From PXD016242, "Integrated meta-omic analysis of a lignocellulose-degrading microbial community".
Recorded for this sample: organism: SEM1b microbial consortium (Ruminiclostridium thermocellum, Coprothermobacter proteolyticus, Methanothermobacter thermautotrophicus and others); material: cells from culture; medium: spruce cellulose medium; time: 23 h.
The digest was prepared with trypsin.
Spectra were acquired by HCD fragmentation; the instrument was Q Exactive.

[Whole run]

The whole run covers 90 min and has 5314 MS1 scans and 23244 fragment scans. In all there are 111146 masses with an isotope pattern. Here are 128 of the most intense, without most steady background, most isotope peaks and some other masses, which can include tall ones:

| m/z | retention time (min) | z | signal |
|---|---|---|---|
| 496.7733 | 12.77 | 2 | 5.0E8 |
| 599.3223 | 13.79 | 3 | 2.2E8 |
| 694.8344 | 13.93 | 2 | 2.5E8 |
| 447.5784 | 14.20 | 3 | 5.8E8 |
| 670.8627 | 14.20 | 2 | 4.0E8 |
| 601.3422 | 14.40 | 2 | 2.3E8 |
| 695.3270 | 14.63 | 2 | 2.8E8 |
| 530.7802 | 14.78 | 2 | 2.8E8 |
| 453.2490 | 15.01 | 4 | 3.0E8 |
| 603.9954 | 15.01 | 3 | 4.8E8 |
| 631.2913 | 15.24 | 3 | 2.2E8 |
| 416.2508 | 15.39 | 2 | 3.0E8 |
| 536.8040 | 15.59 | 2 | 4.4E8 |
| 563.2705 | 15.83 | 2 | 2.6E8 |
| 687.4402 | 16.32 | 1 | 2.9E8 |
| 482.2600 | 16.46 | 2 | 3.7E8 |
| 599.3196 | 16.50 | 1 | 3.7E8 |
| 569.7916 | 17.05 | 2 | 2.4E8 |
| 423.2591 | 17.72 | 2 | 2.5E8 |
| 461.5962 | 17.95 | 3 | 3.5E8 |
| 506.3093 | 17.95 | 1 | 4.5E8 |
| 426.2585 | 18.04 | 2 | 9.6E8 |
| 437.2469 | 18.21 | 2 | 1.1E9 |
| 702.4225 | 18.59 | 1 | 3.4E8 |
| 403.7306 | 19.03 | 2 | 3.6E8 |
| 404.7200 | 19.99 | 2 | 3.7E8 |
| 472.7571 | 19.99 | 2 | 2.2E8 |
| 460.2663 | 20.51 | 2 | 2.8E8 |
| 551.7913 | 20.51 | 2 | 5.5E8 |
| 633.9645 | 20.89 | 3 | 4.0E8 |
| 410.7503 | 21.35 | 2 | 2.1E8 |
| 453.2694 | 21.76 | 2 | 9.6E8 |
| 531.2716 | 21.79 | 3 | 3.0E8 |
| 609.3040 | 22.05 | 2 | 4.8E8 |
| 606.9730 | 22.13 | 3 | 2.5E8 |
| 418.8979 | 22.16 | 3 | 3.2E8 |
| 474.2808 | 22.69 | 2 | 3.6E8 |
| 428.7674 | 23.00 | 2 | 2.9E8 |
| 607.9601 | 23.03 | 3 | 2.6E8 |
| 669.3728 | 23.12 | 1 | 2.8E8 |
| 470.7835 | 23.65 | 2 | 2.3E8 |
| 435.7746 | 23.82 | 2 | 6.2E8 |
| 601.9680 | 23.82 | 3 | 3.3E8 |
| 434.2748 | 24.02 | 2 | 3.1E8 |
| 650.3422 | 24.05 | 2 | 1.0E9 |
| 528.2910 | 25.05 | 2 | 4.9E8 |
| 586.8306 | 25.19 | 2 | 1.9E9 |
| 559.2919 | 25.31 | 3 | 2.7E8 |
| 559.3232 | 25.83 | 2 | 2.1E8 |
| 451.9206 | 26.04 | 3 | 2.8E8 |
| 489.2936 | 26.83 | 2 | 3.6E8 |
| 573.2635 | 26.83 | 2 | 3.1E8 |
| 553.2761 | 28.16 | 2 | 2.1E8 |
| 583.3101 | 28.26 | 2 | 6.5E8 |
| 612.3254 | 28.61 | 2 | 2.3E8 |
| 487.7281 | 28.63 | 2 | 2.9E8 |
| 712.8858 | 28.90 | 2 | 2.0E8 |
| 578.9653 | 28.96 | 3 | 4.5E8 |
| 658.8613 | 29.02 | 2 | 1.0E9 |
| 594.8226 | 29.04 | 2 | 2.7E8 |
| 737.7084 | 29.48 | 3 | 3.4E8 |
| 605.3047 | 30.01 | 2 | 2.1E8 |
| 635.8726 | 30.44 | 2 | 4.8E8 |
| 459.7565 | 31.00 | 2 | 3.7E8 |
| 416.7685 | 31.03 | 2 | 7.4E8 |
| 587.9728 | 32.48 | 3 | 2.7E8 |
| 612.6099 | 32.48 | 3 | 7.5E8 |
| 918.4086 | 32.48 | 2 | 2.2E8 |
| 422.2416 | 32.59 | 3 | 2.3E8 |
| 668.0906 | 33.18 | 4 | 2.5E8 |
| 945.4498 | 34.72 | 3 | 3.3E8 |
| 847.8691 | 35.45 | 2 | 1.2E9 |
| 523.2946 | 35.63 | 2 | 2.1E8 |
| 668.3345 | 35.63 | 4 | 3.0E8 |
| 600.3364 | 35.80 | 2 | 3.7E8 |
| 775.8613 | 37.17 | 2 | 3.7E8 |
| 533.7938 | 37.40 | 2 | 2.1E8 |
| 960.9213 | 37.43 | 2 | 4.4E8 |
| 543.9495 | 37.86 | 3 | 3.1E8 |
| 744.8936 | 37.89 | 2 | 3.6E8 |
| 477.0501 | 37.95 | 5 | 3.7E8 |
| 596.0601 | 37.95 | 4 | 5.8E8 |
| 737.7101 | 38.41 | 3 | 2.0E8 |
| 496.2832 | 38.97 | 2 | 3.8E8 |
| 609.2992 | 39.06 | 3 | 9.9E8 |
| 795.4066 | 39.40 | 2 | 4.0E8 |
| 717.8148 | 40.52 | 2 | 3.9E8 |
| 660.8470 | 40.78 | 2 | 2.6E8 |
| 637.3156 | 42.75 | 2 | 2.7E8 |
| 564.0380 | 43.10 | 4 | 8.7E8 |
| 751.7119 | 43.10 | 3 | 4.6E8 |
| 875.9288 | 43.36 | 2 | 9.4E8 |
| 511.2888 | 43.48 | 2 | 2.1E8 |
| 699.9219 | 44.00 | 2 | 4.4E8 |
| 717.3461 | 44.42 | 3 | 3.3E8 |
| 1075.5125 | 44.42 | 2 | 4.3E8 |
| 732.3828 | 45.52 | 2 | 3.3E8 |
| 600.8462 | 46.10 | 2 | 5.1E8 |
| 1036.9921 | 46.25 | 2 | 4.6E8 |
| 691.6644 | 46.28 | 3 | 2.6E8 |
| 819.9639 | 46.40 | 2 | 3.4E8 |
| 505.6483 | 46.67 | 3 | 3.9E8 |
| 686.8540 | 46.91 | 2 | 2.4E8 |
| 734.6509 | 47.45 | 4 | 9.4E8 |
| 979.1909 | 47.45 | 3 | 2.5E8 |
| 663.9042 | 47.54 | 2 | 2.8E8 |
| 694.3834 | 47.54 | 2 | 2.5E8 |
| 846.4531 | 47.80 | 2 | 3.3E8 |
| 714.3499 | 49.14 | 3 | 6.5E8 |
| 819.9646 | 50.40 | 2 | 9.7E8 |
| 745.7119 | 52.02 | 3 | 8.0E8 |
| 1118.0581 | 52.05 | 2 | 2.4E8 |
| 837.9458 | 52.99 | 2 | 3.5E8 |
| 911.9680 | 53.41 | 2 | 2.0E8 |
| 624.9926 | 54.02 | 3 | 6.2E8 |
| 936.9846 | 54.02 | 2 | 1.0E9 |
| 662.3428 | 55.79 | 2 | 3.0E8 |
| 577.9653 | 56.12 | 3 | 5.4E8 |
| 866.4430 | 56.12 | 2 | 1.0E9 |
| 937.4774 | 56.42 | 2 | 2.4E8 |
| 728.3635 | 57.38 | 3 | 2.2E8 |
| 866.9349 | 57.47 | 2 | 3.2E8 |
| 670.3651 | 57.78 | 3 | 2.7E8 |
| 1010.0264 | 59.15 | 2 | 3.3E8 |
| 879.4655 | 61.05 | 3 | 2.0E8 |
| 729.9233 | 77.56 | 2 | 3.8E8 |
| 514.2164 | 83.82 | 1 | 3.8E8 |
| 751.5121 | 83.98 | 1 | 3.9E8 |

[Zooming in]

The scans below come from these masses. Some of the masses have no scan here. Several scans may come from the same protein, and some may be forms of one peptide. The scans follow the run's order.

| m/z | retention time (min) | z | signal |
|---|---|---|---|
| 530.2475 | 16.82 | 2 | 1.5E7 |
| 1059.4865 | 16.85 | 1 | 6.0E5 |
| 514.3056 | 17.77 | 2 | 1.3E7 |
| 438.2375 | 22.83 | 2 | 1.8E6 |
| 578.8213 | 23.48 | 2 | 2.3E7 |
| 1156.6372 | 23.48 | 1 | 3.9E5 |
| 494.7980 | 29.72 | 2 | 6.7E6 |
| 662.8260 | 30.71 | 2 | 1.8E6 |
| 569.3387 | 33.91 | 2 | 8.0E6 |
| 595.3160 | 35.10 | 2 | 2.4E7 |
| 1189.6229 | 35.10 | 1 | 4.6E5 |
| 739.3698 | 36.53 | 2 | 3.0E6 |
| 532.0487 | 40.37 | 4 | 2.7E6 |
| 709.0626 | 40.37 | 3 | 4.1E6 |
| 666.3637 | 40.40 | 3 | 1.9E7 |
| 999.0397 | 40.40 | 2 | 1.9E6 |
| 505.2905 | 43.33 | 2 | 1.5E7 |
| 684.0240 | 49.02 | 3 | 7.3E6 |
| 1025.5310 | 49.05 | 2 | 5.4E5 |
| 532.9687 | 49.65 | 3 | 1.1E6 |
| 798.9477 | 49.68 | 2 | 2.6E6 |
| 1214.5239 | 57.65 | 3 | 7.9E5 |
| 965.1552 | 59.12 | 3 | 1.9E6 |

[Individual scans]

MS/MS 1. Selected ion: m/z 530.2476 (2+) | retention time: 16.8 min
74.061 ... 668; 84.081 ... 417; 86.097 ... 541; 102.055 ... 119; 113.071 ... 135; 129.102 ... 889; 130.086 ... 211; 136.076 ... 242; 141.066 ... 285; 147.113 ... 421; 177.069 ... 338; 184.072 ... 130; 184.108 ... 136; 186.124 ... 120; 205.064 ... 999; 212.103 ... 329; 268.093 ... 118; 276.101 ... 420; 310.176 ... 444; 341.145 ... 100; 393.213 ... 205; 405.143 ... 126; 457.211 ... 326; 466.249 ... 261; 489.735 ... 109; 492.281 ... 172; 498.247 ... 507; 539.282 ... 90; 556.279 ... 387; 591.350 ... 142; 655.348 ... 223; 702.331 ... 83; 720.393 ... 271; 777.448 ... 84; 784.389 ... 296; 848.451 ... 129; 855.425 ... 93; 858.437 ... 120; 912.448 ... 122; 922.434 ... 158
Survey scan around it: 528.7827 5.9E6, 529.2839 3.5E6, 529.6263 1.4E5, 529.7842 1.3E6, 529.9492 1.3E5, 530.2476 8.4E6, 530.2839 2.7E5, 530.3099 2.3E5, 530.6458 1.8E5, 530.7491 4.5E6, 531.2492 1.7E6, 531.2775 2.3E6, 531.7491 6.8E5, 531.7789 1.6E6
Assignment: M[Oxidation]GAEVVM[Oxidation]YK
Probability correct: 99%
From: Phosphomannomutase/phosphoglucomutase (PMM /PGM) (COPRO5265_0166, B5Y6Y9, Coprothermobacter proteolyticus)
Marked peaks: 205.064: b2, 129.102: y1-H2O, 498.247: parent-CH4SO++, 310.176: y2, 147.113: y1, 276.101: b3, 84.081: imm(K-NH3), 556.279: y4, 177.069: a2, 212.103: b3-CH4SO, 457.211: y3, 784.389: y6, 141.066: b2-CH4SO, 720.393: y6-CH4SO, 136.076: imm(Y), 655.348: y5, 130.086: y1-NH3, 393.213: y3-CH4SO, 492.281: y4-CH4SO, 591.350: y5-CH4SO, 848.451: y8-CH4SO, 405.143: b4, 912.448: y8, 102.055: imm(E), 341.145: b4-CH4SO, 855.425: y7, 539.282: b6-CH4SO

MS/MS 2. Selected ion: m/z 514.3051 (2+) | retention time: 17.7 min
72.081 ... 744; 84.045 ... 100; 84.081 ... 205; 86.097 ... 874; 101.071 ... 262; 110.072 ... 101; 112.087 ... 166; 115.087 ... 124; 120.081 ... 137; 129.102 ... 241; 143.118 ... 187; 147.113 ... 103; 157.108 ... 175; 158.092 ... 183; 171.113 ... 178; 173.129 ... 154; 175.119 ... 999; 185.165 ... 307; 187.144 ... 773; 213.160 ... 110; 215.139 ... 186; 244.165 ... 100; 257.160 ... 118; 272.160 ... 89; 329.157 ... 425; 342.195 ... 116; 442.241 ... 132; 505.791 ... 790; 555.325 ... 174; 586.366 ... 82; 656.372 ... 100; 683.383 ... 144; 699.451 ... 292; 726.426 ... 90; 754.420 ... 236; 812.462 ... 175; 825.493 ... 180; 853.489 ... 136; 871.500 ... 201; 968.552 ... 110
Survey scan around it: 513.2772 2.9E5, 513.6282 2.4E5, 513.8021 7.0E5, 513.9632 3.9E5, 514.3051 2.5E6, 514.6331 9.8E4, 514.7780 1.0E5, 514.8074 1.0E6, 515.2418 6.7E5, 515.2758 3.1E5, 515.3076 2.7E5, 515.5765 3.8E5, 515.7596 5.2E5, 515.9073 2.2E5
Assignment: RGDIIQAVR
Probability correct: 99%
From: Aluminum resistance family protein (Cthe_0794, A3DDK0, Acetivibrio thermocellus)
Marked peaks: 175.119: y1, 86.097: imm(L/I), 505.791: parent-NH3++, 72.081: imm(V), 329.157: b3, 699.451: y6, 101.071: imm(Q), 754.420: b7, 871.500: y8, 143.118: internal-AV-CO, 158.092: y1-NH3, 825.493: a8, 171.113: internal-AV, 157.108: y1-H2O, 555.325: b5, 112.087: imm(R-NH3), 683.383: b6, 853.489: b8, 442.241: b4, 257.160: y2-NH3, 342.195: b6++, 84.045: imm(Q-NH3), 726.426: a7, 586.366: y5

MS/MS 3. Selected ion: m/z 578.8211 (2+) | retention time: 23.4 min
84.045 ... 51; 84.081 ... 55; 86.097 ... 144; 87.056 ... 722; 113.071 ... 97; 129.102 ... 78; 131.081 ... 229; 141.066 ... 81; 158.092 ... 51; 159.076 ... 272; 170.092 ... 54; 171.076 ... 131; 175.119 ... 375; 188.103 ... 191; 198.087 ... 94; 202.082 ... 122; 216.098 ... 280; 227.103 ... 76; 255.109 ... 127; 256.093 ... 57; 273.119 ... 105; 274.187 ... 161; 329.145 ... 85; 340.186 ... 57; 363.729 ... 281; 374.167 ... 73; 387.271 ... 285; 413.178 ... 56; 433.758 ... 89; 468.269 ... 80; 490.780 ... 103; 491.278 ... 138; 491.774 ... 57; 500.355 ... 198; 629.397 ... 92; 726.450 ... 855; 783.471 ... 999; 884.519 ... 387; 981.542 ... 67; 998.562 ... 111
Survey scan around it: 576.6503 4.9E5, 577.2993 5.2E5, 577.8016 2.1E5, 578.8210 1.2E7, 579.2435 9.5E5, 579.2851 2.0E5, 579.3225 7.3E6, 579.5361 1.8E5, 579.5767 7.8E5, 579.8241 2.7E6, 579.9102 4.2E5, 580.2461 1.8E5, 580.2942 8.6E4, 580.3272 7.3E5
Assignment: ASNTGPEIIVR
Probability correct: 99%
From: Phosphomannomutase/phosphoglucomutase (PMM /PGM) (COPRO5265_0166, B5Y6Y9, Coprothermobacter proteolyticus)
Marked peaks: 783.471: y7, 726.450: y6, 87.056: imm(N), 884.519: y8, 175.119: y1, 387.271: y3, 363.729: y6++, 216.098: internal-NT, 159.076: b2, 131.081: a2, 500.355: y4, 188.103: internal-NT-CO, 274.187: y2, 86.097: imm(L/I), 255.109: b3-H2O, 202.082: internal-SN, 998.562: y9, 273.119: b3, 490.780: y9-H2O++, 198.087: internal-NT-H2O, 629.397: y5, 433.758: y8-H2O++, 141.066: b2-H2O, 227.103: internal-PE, 374.167: b4, 981.542: y9-NH3, 340.186: internal-PEI, 256.093: b3-NH3, 413.178: b5-H2O, 84.045: imm(E-H2O), 158.092: y1-NH3

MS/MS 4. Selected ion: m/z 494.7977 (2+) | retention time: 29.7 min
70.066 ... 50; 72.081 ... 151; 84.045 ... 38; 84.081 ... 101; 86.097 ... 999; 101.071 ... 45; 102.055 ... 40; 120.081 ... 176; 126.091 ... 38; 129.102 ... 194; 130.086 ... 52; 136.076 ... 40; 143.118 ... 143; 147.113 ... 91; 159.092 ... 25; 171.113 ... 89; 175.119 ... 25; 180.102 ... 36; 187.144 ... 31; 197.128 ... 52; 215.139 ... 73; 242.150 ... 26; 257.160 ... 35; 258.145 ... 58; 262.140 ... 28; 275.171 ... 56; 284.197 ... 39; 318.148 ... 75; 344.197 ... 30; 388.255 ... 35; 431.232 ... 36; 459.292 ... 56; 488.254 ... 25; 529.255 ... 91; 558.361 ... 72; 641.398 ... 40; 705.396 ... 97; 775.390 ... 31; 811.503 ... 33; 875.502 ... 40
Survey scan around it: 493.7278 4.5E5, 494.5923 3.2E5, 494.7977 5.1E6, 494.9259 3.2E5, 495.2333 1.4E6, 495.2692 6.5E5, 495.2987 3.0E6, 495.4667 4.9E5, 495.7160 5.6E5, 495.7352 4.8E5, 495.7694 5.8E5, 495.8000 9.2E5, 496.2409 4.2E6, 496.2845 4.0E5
Assignment: LGIM[Oxidation]VAIQK
Probability correct: 99%
From: Aluminum resistance family protein (Cthe_0794, A3DDK0, Acetivibrio thermocellus)
Marked peaks: 86.097: imm(L/I), 129.102: y1-H2O, 72.081: imm(V), 143.118: a2, 84.081: imm(K-NH3), 705.396: y6, 147.113: y1, 171.113: b2, 318.148: internal-GIM[Oxidation], 558.361: y5, 258.145: y2-NH3, 459.292: y4, 275.171: y2, 130.086: y1-NH3, 101.071: imm(Q), 875.502: y8, 641.398: y6-CH4SO, 284.197: b3, 84.045: imm(Q-NH3), 431.232: b4, 388.255: y3, 257.160: y2-H2O, 811.503: y8-CH4SO, 242.150: internal-IQ

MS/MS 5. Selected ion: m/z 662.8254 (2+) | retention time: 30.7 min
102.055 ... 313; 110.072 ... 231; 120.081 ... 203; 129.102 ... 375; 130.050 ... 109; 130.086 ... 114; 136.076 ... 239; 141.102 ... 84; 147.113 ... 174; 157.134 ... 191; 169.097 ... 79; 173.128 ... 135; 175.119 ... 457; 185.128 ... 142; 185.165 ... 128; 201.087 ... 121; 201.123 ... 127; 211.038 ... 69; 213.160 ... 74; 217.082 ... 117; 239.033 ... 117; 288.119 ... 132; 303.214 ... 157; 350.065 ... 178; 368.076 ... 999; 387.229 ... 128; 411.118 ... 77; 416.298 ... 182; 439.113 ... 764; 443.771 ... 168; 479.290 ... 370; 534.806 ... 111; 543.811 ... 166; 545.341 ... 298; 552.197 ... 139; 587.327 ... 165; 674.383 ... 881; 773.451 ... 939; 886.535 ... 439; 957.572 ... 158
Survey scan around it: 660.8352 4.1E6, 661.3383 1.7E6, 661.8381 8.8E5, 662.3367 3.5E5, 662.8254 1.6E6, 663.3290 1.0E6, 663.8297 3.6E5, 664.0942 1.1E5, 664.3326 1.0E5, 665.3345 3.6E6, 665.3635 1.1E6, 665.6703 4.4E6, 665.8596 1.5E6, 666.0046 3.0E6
Assignment: C[Trioxidation]SEALVEELKR
Probability correct: 90%
From: Phosphomannomutase/phosphoglucomutase (PMM /PGM) (COPRO5265_0166, B5Y6Y9, Coprothermobacter proteolyticus)
Marked peaks: 368.076: b3, 773.451: y6, 674.383: y5, 439.113: b4, 175.119: y1, 886.535: y7, 479.290: y8++, 102.055: imm(E), 545.341: y4, 157.134: internal-AL-CO, 416.298: y3, 350.065: b3-H2O, 443.771: y7++, 543.811: y9++, 587.327: y10++, 957.572: y8, 303.214: y2, 185.128: internal-AL, 552.197: b5, 288.119: internal-SEA, 387.229: y6++, 185.165: internal-LV-CO, 201.087: internal-EA, 239.033: b2, 217.082: internal-SE, 534.806: y9-H2O++, 411.118: a4, 213.160: internal-LV, 211.038: a2

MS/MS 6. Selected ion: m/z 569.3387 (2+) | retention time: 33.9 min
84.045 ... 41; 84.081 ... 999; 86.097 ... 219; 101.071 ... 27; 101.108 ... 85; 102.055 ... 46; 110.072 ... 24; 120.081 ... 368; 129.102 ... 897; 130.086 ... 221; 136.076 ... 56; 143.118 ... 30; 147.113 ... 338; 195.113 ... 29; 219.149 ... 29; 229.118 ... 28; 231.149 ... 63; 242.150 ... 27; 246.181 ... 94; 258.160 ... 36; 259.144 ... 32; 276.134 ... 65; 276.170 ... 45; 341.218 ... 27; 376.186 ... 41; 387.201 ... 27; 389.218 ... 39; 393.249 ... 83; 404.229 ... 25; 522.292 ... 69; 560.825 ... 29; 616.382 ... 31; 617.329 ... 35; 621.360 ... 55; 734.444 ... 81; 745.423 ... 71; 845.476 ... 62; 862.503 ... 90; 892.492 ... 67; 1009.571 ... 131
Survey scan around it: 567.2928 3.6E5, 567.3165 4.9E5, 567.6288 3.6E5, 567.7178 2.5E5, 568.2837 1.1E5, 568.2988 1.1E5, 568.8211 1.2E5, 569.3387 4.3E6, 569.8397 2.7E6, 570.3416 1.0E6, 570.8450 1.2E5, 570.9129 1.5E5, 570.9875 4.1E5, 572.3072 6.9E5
Assignment: KFQLVEFVK
Probability correct: 99%
From: Phosphomannomutase/phosphoglucomutase (PMM /PGM) (COPRO5265_0166, B5Y6Y9, Coprothermobacter proteolyticus)
Marked peaks: 84.081: imm(K-NH3), 129.102: y1-H2O, 120.081: imm(F), 147.113: y1, 130.086: y1-NH3, 86.097: imm(L/I), 1009.571: y8, 246.181: y2, 862.503: y7, 101.108: a1, 393.249: y3, 734.444: y6, 745.423: b6, 522.292: y4, 892.492: b7, 276.134: internal-FQ, 845.476: y7-NH3, 621.360: y5, 102.055: imm(E), 276.170: b2, 84.045: imm(E-H2O), 376.186: internal-VEF, 389.218: internal-FQL, 258.160: b2-H2O, 259.144: b2-NH3, 616.382: b5, 560.825: parent-NH3++, 229.118: internal-VE, 101.071: imm(Q), 387.201: b3-NH3, 341.218: internal-QLV, 242.150: internal-QL, 404.229: b3

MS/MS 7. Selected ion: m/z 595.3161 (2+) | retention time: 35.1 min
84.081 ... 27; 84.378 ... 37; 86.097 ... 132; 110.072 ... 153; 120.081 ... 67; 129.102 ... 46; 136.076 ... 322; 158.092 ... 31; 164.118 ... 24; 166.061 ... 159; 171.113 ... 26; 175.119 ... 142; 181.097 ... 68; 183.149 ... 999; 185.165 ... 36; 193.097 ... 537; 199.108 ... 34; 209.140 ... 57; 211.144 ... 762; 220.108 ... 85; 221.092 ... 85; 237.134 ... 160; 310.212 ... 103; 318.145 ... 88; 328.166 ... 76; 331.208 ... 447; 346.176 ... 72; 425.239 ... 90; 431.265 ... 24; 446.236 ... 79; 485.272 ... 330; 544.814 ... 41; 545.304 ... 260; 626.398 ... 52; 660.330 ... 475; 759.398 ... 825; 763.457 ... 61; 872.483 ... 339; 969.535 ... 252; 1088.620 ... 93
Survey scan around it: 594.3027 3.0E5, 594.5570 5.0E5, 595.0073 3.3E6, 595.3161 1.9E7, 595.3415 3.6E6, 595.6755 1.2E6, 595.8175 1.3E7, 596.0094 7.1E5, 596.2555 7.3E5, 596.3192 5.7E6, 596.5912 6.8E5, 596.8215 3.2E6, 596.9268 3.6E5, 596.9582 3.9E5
Assignment: GYPLVDVDGVR
Probability correct: 99%
From: Phosphomannomutase/phosphoglucomutase (PMM /PGM) (COPRO5265_0166, B5Y6Y9, Coprothermobacter proteolyticus)
Marked peaks: 183.149: internal-PL-CO, 759.398: y7, 211.144: internal-PL, 193.097: a2, 660.330: y6, 331.208: y3, 872.483: y8, 485.272: y9++, 136.076: imm(Y), 545.304: y5, 969.535: y9, 175.119: y1, 86.097: imm(L/I), 310.212: internal-PLV, 425.239: internal-PLVD, 318.145: b3, 221.092: b2, 446.236: y4, 158.092: y1-NH3

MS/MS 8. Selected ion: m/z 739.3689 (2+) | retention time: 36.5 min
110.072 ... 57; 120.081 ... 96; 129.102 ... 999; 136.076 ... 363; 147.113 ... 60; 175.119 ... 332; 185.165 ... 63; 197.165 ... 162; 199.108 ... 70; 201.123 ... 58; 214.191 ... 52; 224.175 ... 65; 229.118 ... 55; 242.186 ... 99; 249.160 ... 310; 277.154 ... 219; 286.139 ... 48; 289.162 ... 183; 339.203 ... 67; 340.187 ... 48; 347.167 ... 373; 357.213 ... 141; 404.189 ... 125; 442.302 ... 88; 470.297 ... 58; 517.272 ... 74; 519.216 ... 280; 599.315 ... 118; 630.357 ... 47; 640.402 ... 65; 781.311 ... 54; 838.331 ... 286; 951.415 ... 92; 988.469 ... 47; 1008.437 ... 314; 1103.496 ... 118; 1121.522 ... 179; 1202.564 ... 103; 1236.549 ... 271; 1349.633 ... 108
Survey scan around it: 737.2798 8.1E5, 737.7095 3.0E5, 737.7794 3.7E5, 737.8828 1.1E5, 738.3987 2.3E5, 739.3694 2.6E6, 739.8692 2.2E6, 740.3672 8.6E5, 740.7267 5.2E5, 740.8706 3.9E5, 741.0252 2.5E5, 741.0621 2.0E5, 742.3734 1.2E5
Assignment: KLDLGLGFDGDGDR
Probability correct: 50%
Other contenders: KLDLGIGFDGDGDR, 50%
These differ only by I and L, which have the same mass.
From: Phosphomannomutase/phosphoglucomutase (PMM /PGM) (COPRO5265_0166, B5Y6Y9, Coprothermobacter proteolyticus)
Marked peaks under the best match: 347.167: y3, 175.119: y1, 1008.437: y10, 838.331: y8, 519.216: y5, 1236.549: y12, 1121.522: y11, 357.213: b3, 1349.633: y13, 242.186: b2, 120.081: imm(F), 951.415: y9, 442.302: a4, 339.203: b3-H2O, 224.175: b2-H2O, 640.402: b6, 201.123: internal-LD-CO, 470.297: b4, 229.118: internal-LD, 781.311: y7, 214.191: a2, 286.139: internal-DLG, 340.187: b3-NH3

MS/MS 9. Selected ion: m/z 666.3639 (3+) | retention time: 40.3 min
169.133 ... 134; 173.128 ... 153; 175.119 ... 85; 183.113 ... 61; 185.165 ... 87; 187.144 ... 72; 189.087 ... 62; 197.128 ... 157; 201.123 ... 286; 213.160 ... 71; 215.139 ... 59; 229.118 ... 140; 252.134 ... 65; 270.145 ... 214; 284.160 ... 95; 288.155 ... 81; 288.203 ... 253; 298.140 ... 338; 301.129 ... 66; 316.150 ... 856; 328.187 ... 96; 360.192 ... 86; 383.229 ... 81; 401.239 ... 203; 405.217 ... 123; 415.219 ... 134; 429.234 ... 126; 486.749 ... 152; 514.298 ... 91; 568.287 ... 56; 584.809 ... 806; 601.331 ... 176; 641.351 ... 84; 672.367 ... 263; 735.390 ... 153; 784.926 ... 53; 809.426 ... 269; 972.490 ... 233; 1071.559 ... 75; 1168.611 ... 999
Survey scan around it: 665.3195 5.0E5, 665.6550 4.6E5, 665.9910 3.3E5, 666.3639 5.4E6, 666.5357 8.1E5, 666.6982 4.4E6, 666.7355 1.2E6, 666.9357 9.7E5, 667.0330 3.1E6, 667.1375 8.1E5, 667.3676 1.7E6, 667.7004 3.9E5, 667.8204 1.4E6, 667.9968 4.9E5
Assignment: LSDLVSTIPVYHASPEIR
Probability correct: 99%
From: Phosphomannomutase/phosphoglucomutase (PMM /PGM) (COPRO5265_0166, B5Y6Y9, Coprothermobacter proteolyticus)
Marked peaks: 1168.611: y10, 316.150: b3, 584.809: y10++, 298.140: b3-H2O, 201.123: b2, 809.426: y7, 672.367: y6, 288.203: y2, 972.490: y8, 401.239: a4, 601.331: y5, 197.128: internal-PV, 735.390: y13++, 173.128: a2, 486.749: y8++, 229.118: internal-DL, 415.219: internal-SDLV, 169.133: internal-PV-CO, 429.234: b4, 405.217: y7++, 328.187: internal-DLV, 514.298: y4, 185.165: internal-LV-CO, 360.192: internal-PVY, 175.119: y1, 641.351: y11++, 288.155: a3, 1071.559: y9, 187.144: internal-TI-CO, 213.160: internal-LV, 301.129: internal-YH, 189.087: internal-ST, 183.113: b2-H2O, 215.139: internal-TI, 568.287: internal-PVYHA, 784.926: y14++

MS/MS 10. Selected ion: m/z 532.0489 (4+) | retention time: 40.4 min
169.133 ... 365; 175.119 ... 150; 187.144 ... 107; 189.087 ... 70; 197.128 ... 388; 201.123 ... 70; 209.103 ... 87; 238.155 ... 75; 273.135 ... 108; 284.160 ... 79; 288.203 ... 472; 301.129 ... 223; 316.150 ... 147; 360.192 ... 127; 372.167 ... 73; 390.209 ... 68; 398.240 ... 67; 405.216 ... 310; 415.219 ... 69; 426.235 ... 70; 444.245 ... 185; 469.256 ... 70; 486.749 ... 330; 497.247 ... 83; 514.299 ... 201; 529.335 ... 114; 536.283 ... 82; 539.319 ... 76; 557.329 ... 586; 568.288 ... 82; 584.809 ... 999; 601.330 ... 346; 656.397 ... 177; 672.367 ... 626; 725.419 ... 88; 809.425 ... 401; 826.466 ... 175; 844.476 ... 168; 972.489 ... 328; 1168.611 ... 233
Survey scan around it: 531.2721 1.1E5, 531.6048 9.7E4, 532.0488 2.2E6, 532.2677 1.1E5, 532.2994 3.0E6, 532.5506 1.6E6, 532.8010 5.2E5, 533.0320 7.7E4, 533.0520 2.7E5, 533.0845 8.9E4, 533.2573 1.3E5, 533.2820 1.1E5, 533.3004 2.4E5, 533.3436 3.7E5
Relative to scan 9, the neutral mass is about 128.10 Da heavier. The peaks in common include that scan's y5, y6, y7, y7++, y8, y8++, y10 and y10++. Moved by the same mass: scan 9's b3 to 444.245 (b4 here), b4 to 557.329 (b5 here).
Assignment: KLSDLVSTIPVYHASPEIR
Probability correct: 99%
From: Phosphomannomutase/phosphoglucomutase (PMM /PGM) (COPRO5265_0166, B5Y6Y9, Coprothermobacter proteolyticus)
Marked peaks: 584.809: y10++, 672.367: y6, 557.329: b5, 288.203: y2, 809.425: y7, 197.128: internal-PV, 169.133: internal-PV-CO, 601.330: y5, 486.749: y8++, 972.489: y8, 405.216: y7++, 1168.611: y10, 301.129: internal-YH, 514.299: y4, 444.245: b4, 656.397: b6, 826.466: b8-H2O, 844.476: b8, 175.119: y1, 316.150: internal-LSD, 360.192: internal-PVY, 529.335: a5, 273.135: internal-YH-CO, 725.419: b7-H2O, 209.103: internal-HA, 536.283: y9++, 568.288: internal-PVYHA, 539.319: b5-H2O, 372.167: internal-YHA, 189.087: internal-ST, 201.123: internal-LS, 426.235: b4-H2O, 415.219: internal-SDLV, 390.209: y10+++

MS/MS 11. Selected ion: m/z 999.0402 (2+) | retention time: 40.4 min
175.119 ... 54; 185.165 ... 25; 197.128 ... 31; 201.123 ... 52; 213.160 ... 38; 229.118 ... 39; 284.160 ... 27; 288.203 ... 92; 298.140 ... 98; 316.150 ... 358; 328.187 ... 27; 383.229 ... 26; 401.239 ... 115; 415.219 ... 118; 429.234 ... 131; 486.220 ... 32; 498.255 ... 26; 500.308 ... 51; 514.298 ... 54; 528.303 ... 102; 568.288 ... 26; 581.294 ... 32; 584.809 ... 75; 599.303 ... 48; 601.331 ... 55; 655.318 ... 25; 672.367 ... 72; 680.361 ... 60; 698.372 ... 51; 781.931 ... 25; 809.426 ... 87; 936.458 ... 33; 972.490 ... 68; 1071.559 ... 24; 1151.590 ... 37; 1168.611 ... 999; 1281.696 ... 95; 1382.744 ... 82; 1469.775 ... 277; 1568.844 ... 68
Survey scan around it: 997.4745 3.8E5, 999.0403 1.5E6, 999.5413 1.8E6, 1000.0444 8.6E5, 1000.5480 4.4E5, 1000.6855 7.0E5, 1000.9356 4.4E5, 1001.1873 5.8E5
The same neutral mass as scan 9, in a different charge state and at about the same time. The peaks in common include scan 9's y4, y5, y6, y7, y8, y9, y10 and y10++.
Assignment: LSDLVSTIPVYHASPEIR
Probability correct: 99%
From: Phosphomannomutase/phosphoglucomutase (PMM /PGM) (COPRO5265_0166, B5Y6Y9, Coprothermobacter proteolyticus)
Marked peaks: 1168.611: y10, 316.150: b3, 1469.775: y13, 429.234: b4, 415.219: internal-SDLV, 401.239: a4, 528.303: b5, 298.140: b3-H2O, 1281.696: y11, 288.203: y2, 809.426: y7, 1382.744: y12, 584.809: y10++, 672.367: y6, 1568.844: y14, 972.490: y8, 601.331: y5, 175.119: y1, 514.298: y4, 201.123: b2, 698.372: b7-H2O, 500.308: a5, 229.118: internal-DL, 213.160: internal-LV, 1151.590: y10-NH3, 197.128: internal-PV, 328.187: internal-DLV, 568.288: internal-PVYHA, 185.165: internal-LV-CO, 655.318: internal-PVYHAS, 1071.559: y9

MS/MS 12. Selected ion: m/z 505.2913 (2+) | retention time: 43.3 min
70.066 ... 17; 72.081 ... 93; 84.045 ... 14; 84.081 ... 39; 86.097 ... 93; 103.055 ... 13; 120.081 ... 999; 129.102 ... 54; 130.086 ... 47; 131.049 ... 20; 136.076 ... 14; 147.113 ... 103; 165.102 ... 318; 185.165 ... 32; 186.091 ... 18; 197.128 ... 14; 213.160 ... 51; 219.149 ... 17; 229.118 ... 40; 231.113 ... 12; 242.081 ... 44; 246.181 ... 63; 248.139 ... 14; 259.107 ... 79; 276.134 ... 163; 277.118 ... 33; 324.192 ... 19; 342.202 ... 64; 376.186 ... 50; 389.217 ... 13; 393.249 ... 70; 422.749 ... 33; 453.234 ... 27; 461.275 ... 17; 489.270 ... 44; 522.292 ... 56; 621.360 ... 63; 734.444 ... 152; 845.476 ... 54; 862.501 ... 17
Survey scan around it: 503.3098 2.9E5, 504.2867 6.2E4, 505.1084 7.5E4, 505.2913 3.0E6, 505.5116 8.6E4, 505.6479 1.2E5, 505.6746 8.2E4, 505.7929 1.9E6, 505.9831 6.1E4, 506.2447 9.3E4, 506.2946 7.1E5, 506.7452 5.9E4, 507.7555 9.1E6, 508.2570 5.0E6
Against scan 6, the neutral mass is about 128.09 Da lighter. Shared peaks include that scan's y1, y2, y3, y4, y5, y6 and y7. Moved by the same mass: scan 6's b3 to 276.134 (b2 here).
Assignment: FQLVEFVK
Probability correct: 99%
From: Phosphomannomutase/phosphoglucomutase (PMM /PGM) (COPRO5265_0166, B5Y6Y9, Coprothermobacter proteolyticus)
Marked peaks: 120.081: imm(F), 276.134: b2, 734.444: y6, 147.113: y1, 86.097: imm(L/I), 72.081: imm(V), 259.107: b2-NH3, 393.249: y3, 342.202: internal-LVE, 621.360: y5, 246.181: y2, 522.292: y4, 845.476: y7-NH3, 129.102: y1-H2O, 213.160: internal-LV, 376.186: internal-VEF, 130.086: y1-NH3, 489.270: internal-LVEF, 229.118: internal-VE, 84.081: imm(K-NH3), 277.118: internal-EF, 422.749: y7-H2O++, 185.165: internal-LV-CO, 324.192: internal-LVE-H2O, 862.501: y7, 248.139: a2, 84.045: imm(E-H2O), 389.217: b3

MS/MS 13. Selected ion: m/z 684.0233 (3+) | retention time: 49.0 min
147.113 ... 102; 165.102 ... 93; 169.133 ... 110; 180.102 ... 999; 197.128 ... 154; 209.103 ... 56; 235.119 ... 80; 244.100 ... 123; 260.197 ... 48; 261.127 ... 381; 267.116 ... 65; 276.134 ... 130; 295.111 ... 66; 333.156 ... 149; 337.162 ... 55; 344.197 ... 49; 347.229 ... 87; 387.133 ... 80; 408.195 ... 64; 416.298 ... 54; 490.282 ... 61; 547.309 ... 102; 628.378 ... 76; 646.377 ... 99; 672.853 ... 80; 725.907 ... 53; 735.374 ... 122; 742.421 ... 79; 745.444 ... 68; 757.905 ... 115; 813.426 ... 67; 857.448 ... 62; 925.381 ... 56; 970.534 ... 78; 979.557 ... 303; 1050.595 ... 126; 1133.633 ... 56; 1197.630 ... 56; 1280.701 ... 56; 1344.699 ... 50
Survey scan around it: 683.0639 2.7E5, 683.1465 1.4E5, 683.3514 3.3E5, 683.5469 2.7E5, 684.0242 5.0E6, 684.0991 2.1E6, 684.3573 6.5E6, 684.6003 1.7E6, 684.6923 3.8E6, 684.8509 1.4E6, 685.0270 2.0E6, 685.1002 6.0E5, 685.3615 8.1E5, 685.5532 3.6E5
Assignment: LM[Oxidation]FQGLFM[Oxidation]APHVVAESLK
Probability correct: 99%
From: Aluminum resistance family protein (Cthe_0794, A3DDK0, Acetivibrio thermocellus)
Marked peaks: 261.127: b2, 979.557: y9, 197.128: b2-CH4SO, 333.156: internal-FQG, 276.134: internal-FQ, 1050.595: y10, 757.905: y14++, 147.113: y1, 547.309: y5, 646.377: y6, 347.229: y3, 672.853: y12++, 235.119: internal-PH, 745.444: y7, 813.426: y15-NH3++, 295.111: internal-M[Oxidation]F, 267.116: internal-M[Oxidation]F-CO, 408.195: b3, 490.282: y9++, 1133.633: y11-CH4SO, 1197.630: y11, 1280.701: y12-CH4SO, 725.907: y14-CH4SO++, 1344.699: y12, 344.197: b3-CH4SO, 260.197: y2

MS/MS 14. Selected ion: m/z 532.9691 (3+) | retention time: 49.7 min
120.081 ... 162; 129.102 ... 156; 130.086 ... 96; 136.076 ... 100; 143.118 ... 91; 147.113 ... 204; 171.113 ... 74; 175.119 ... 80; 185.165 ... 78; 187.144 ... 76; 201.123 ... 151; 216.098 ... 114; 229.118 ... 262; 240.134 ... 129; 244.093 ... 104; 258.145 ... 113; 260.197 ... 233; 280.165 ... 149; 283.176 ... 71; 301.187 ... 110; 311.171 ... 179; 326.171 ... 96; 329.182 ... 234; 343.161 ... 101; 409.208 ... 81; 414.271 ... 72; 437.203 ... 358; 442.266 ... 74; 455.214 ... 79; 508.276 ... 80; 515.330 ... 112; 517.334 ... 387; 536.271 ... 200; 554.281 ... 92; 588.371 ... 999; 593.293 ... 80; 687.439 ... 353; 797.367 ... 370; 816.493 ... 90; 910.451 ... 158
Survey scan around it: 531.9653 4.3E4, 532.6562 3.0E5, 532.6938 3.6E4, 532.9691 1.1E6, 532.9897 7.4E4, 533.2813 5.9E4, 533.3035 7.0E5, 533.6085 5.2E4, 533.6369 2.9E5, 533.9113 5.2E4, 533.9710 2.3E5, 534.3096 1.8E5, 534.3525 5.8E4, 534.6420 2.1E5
Assignment: EPVEVGADLVAGSLIK
Probability correct: 99%
From: Aluminum resistance family protein (Cthe_0794, A3DDK0, Acetivibrio thermocellus)
Marked peaks: 588.371: y6, 517.334: y5, 797.367: b8, 437.203: b4-H2O, 687.439: y7, 229.118: internal-VE, 329.182: internal-AGSL, 260.197: y2, 147.113: y1, 536.271: b5-H2O, 910.451: b9, 129.102: y1-H2O, 201.123: internal-SL, 240.134: internal-GSL-H2O, 216.098: internal-AGS, 258.145: internal-GSL, 244.093: internal-GAD, 343.161: internal-VGAD, 130.086: y1-NH3, 326.171: b3, 554.281: b5, 143.118: internal-VA-CO, 593.293: b6-H2O, 455.214: b4, 187.144: y3++, 171.113: internal-VA

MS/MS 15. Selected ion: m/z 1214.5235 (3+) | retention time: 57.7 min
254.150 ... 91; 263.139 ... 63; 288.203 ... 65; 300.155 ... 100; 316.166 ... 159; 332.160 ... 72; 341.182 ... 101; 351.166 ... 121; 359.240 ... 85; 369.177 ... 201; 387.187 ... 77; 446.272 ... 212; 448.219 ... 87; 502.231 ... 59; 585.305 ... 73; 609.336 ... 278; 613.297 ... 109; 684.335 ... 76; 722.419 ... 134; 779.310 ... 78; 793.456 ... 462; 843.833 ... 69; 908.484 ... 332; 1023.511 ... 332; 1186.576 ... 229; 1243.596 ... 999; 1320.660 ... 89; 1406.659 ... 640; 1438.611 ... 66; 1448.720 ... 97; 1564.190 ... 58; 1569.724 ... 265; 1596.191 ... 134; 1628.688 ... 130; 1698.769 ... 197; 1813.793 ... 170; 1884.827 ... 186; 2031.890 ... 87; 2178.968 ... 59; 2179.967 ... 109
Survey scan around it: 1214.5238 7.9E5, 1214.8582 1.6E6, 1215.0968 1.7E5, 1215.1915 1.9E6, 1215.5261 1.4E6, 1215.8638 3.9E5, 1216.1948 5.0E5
Assignment: ELGSPFAGEM[Oxidation]SGHM[Oxidation]FFADEYYGYDDALYSALR
Probability correct: 99%
From: Phosphomannomutase/phosphoglucomutase (PMM /PGM) (COPRO5265_0166, B5Y6Y9, Coprothermobacter proteolyticus)
Marked peaks: 1243.596: y11, 1406.659: y12, 793.456: y7, 1023.511: y9, 908.484: y8, 609.336: y5, 1569.724: y13, 1186.576: y10, 446.272: y4, 369.177: b4-H2O, 1698.769: y14, 1884.827: y16, 1813.793: y15, 316.166: internal-PFA, 722.419: y6, 2179.967: y18 isotope, 613.297: b6-H2O, 300.155: b3, 2031.890: y17, 359.240: y3, 387.187: b4, 684.335: b7-H2O, 332.160: internal-SPF, 288.203: y2, 2178.968: y18, 502.231: internal-PFAGE

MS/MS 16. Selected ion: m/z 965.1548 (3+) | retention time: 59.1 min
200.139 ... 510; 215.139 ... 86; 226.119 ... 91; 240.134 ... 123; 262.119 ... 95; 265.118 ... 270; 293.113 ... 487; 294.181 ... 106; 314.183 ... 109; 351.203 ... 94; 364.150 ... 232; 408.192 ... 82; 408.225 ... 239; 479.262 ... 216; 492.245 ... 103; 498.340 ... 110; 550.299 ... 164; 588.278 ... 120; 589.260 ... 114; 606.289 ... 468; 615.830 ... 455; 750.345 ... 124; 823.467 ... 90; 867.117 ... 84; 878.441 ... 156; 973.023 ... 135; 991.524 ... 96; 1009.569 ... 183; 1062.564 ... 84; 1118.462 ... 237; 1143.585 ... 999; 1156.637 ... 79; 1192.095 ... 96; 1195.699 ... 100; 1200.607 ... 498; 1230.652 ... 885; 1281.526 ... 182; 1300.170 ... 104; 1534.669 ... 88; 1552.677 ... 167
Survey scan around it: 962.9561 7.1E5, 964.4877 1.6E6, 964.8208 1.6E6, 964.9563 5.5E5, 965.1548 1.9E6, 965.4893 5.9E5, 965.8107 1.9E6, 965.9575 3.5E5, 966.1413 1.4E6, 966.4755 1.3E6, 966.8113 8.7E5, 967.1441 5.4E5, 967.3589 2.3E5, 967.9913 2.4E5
Assignment: YEAKNPEDLEAIRQELEEALAAGGFK picked at isotope +2
Probability correct: 90%
From: Phosphomannomutase/phosphoglucomutase (PMM /PGM) (COPRO5265_0166, B5Y6Y9, Coprothermobacter proteolyticus)
Marked peaks: 1143.585: y21++, 200.139: internal-AK, 1200.607: y22++, 293.113: b2, 606.289: b5, 265.118: a2, 408.225: y4, 364.150: b3, 479.262: y5, 550.299: y6, 973.023: y18++, 240.134: y5++, 588.278: b5-H2O, 589.260: b5-NH3, 314.183: internal-AKN, 294.181: y2, 1300.170: y24++, 492.245: b4, 1192.095: y22-NH3++, 262.119: internal-GGF, 351.203: y3, 867.117: y24+++

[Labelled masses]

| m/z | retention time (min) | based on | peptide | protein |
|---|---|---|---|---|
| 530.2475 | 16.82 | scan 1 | M[Oxidation]GAEVVM[Oxidation]YK | Phosphomannomutase/phosphoglucomutase (PMM /PGM) (B5Y6Y9) |
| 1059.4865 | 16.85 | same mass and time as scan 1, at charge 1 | M[Oxidation]GAEVVM[Oxidation]YK | Phosphomannomutase/phosphoglucomutase (PMM /PGM) (B5Y6Y9) |
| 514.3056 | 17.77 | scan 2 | RGDIIQAVR | Aluminum resistance family protein (A3DDK0) |
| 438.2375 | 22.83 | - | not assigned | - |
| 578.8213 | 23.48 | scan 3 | ASNTGPEIIVR | Phosphomannomutase/phosphoglucomutase (PMM /PGM) (B5Y6Y9) |
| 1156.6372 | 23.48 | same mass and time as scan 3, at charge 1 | ASNTGPEIIVR | Phosphomannomutase/phosphoglucomutase (PMM /PGM) (B5Y6Y9) |
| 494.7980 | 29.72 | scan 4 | LGIM[Oxidation]VAIQK | Aluminum resistance family protein (A3DDK0) |
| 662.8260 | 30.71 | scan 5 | C[Trioxidation]SEALVEELKR | Phosphomannomutase/phosphoglucomutase (PMM /PGM) (B5Y6Y9) |
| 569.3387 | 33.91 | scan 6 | KFQLVEFVK | Phosphomannomutase/phosphoglucomutase (PMM /PGM) (B5Y6Y9) |
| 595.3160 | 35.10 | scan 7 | GYPLVDVDGVR | Phosphomannomutase/phosphoglucomutase (PMM /PGM) (B5Y6Y9) |
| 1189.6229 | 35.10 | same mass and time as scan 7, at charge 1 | GYPLVDVDGVR | Phosphomannomutase/phosphoglucomutase (PMM /PGM) (B5Y6Y9) |
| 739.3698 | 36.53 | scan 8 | KLDLGLGFDGDGDR (I or L uncertain) | Phosphomannomutase/phosphoglucomutase (PMM /PGM) (B5Y6Y9) |
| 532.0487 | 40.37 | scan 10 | KLSDLVSTIPVYHASPEIR | Phosphomannomutase/phosphoglucomutase (PMM /PGM) (B5Y6Y9) |
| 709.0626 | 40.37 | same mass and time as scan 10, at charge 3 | KLSDLVSTIPVYHASPEIR | Phosphomannomutase/phosphoglucomutase (PMM /PGM) (B5Y6Y9) |
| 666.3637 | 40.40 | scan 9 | LSDLVSTIPVYHASPEIR | Phosphomannomutase/phosphoglucomutase (PMM /PGM) (B5Y6Y9) |
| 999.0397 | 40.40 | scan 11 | LSDLVSTIPVYHASPEIR | Phosphomannomutase/phosphoglucomutase (PMM /PGM) (B5Y6Y9) |
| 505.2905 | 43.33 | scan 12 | FQLVEFVK | Phosphomannomutase/phosphoglucomutase (PMM /PGM) (B5Y6Y9) |
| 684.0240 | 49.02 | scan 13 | LM[Oxidation]FQGLFM[Oxidation]APHVVAESLK | Aluminum resistance family protein (A3DDK0) |
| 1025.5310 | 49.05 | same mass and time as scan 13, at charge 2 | LM[Oxidation]FQGLFM[Oxidation]APHVVAESLK | Aluminum resistance family protein (A3DDK0) |
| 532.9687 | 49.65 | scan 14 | EPVEVGADLVAGSLIK | Aluminum resistance family protein (A3DDK0) |
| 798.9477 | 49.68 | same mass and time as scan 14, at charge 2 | EPVEVGADLVAGSLIK | Aluminum resistance family protein (A3DDK0) |
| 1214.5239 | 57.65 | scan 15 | ELGSPFAGEM[Oxidation]SGHM[Oxidation]FFADEYYGYDDALYSALR | Phosphomannomutase/phosphoglucomutase (PMM /PGM) (B5Y6Y9) |
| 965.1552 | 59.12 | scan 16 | YEAKNPEDLEAIRQELEEALAAGGFK picked at isotope +2 | Phosphomannomutase/phosphoglucomutase (PMM /PGM) (B5Y6Y9) |

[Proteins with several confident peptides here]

- Scans 1, 3, 5, 6, 7, 8, 9, 10, 11, 12, 15 and 16: 11 peptides of Phosphomannomutase/phosphoglucomutase (PMM /PGM) (COPRO5265_0166, B5Y6Y9, Coprothermobacter proteolyticus). These scans cover residues 228-241, 282-301, 313-344, 355-373, 381-389, 396-406 and 418-454 of its 458 residues.
- Scans 2, 4, 13 and 14: 4 peptides of Aluminum resistance family protein (Cthe_0794, A3DDK0, Acetivibrio thermocellus). These scans cover residues 226-241, 286-303, 327-335 and 413-421 of its 430 residues.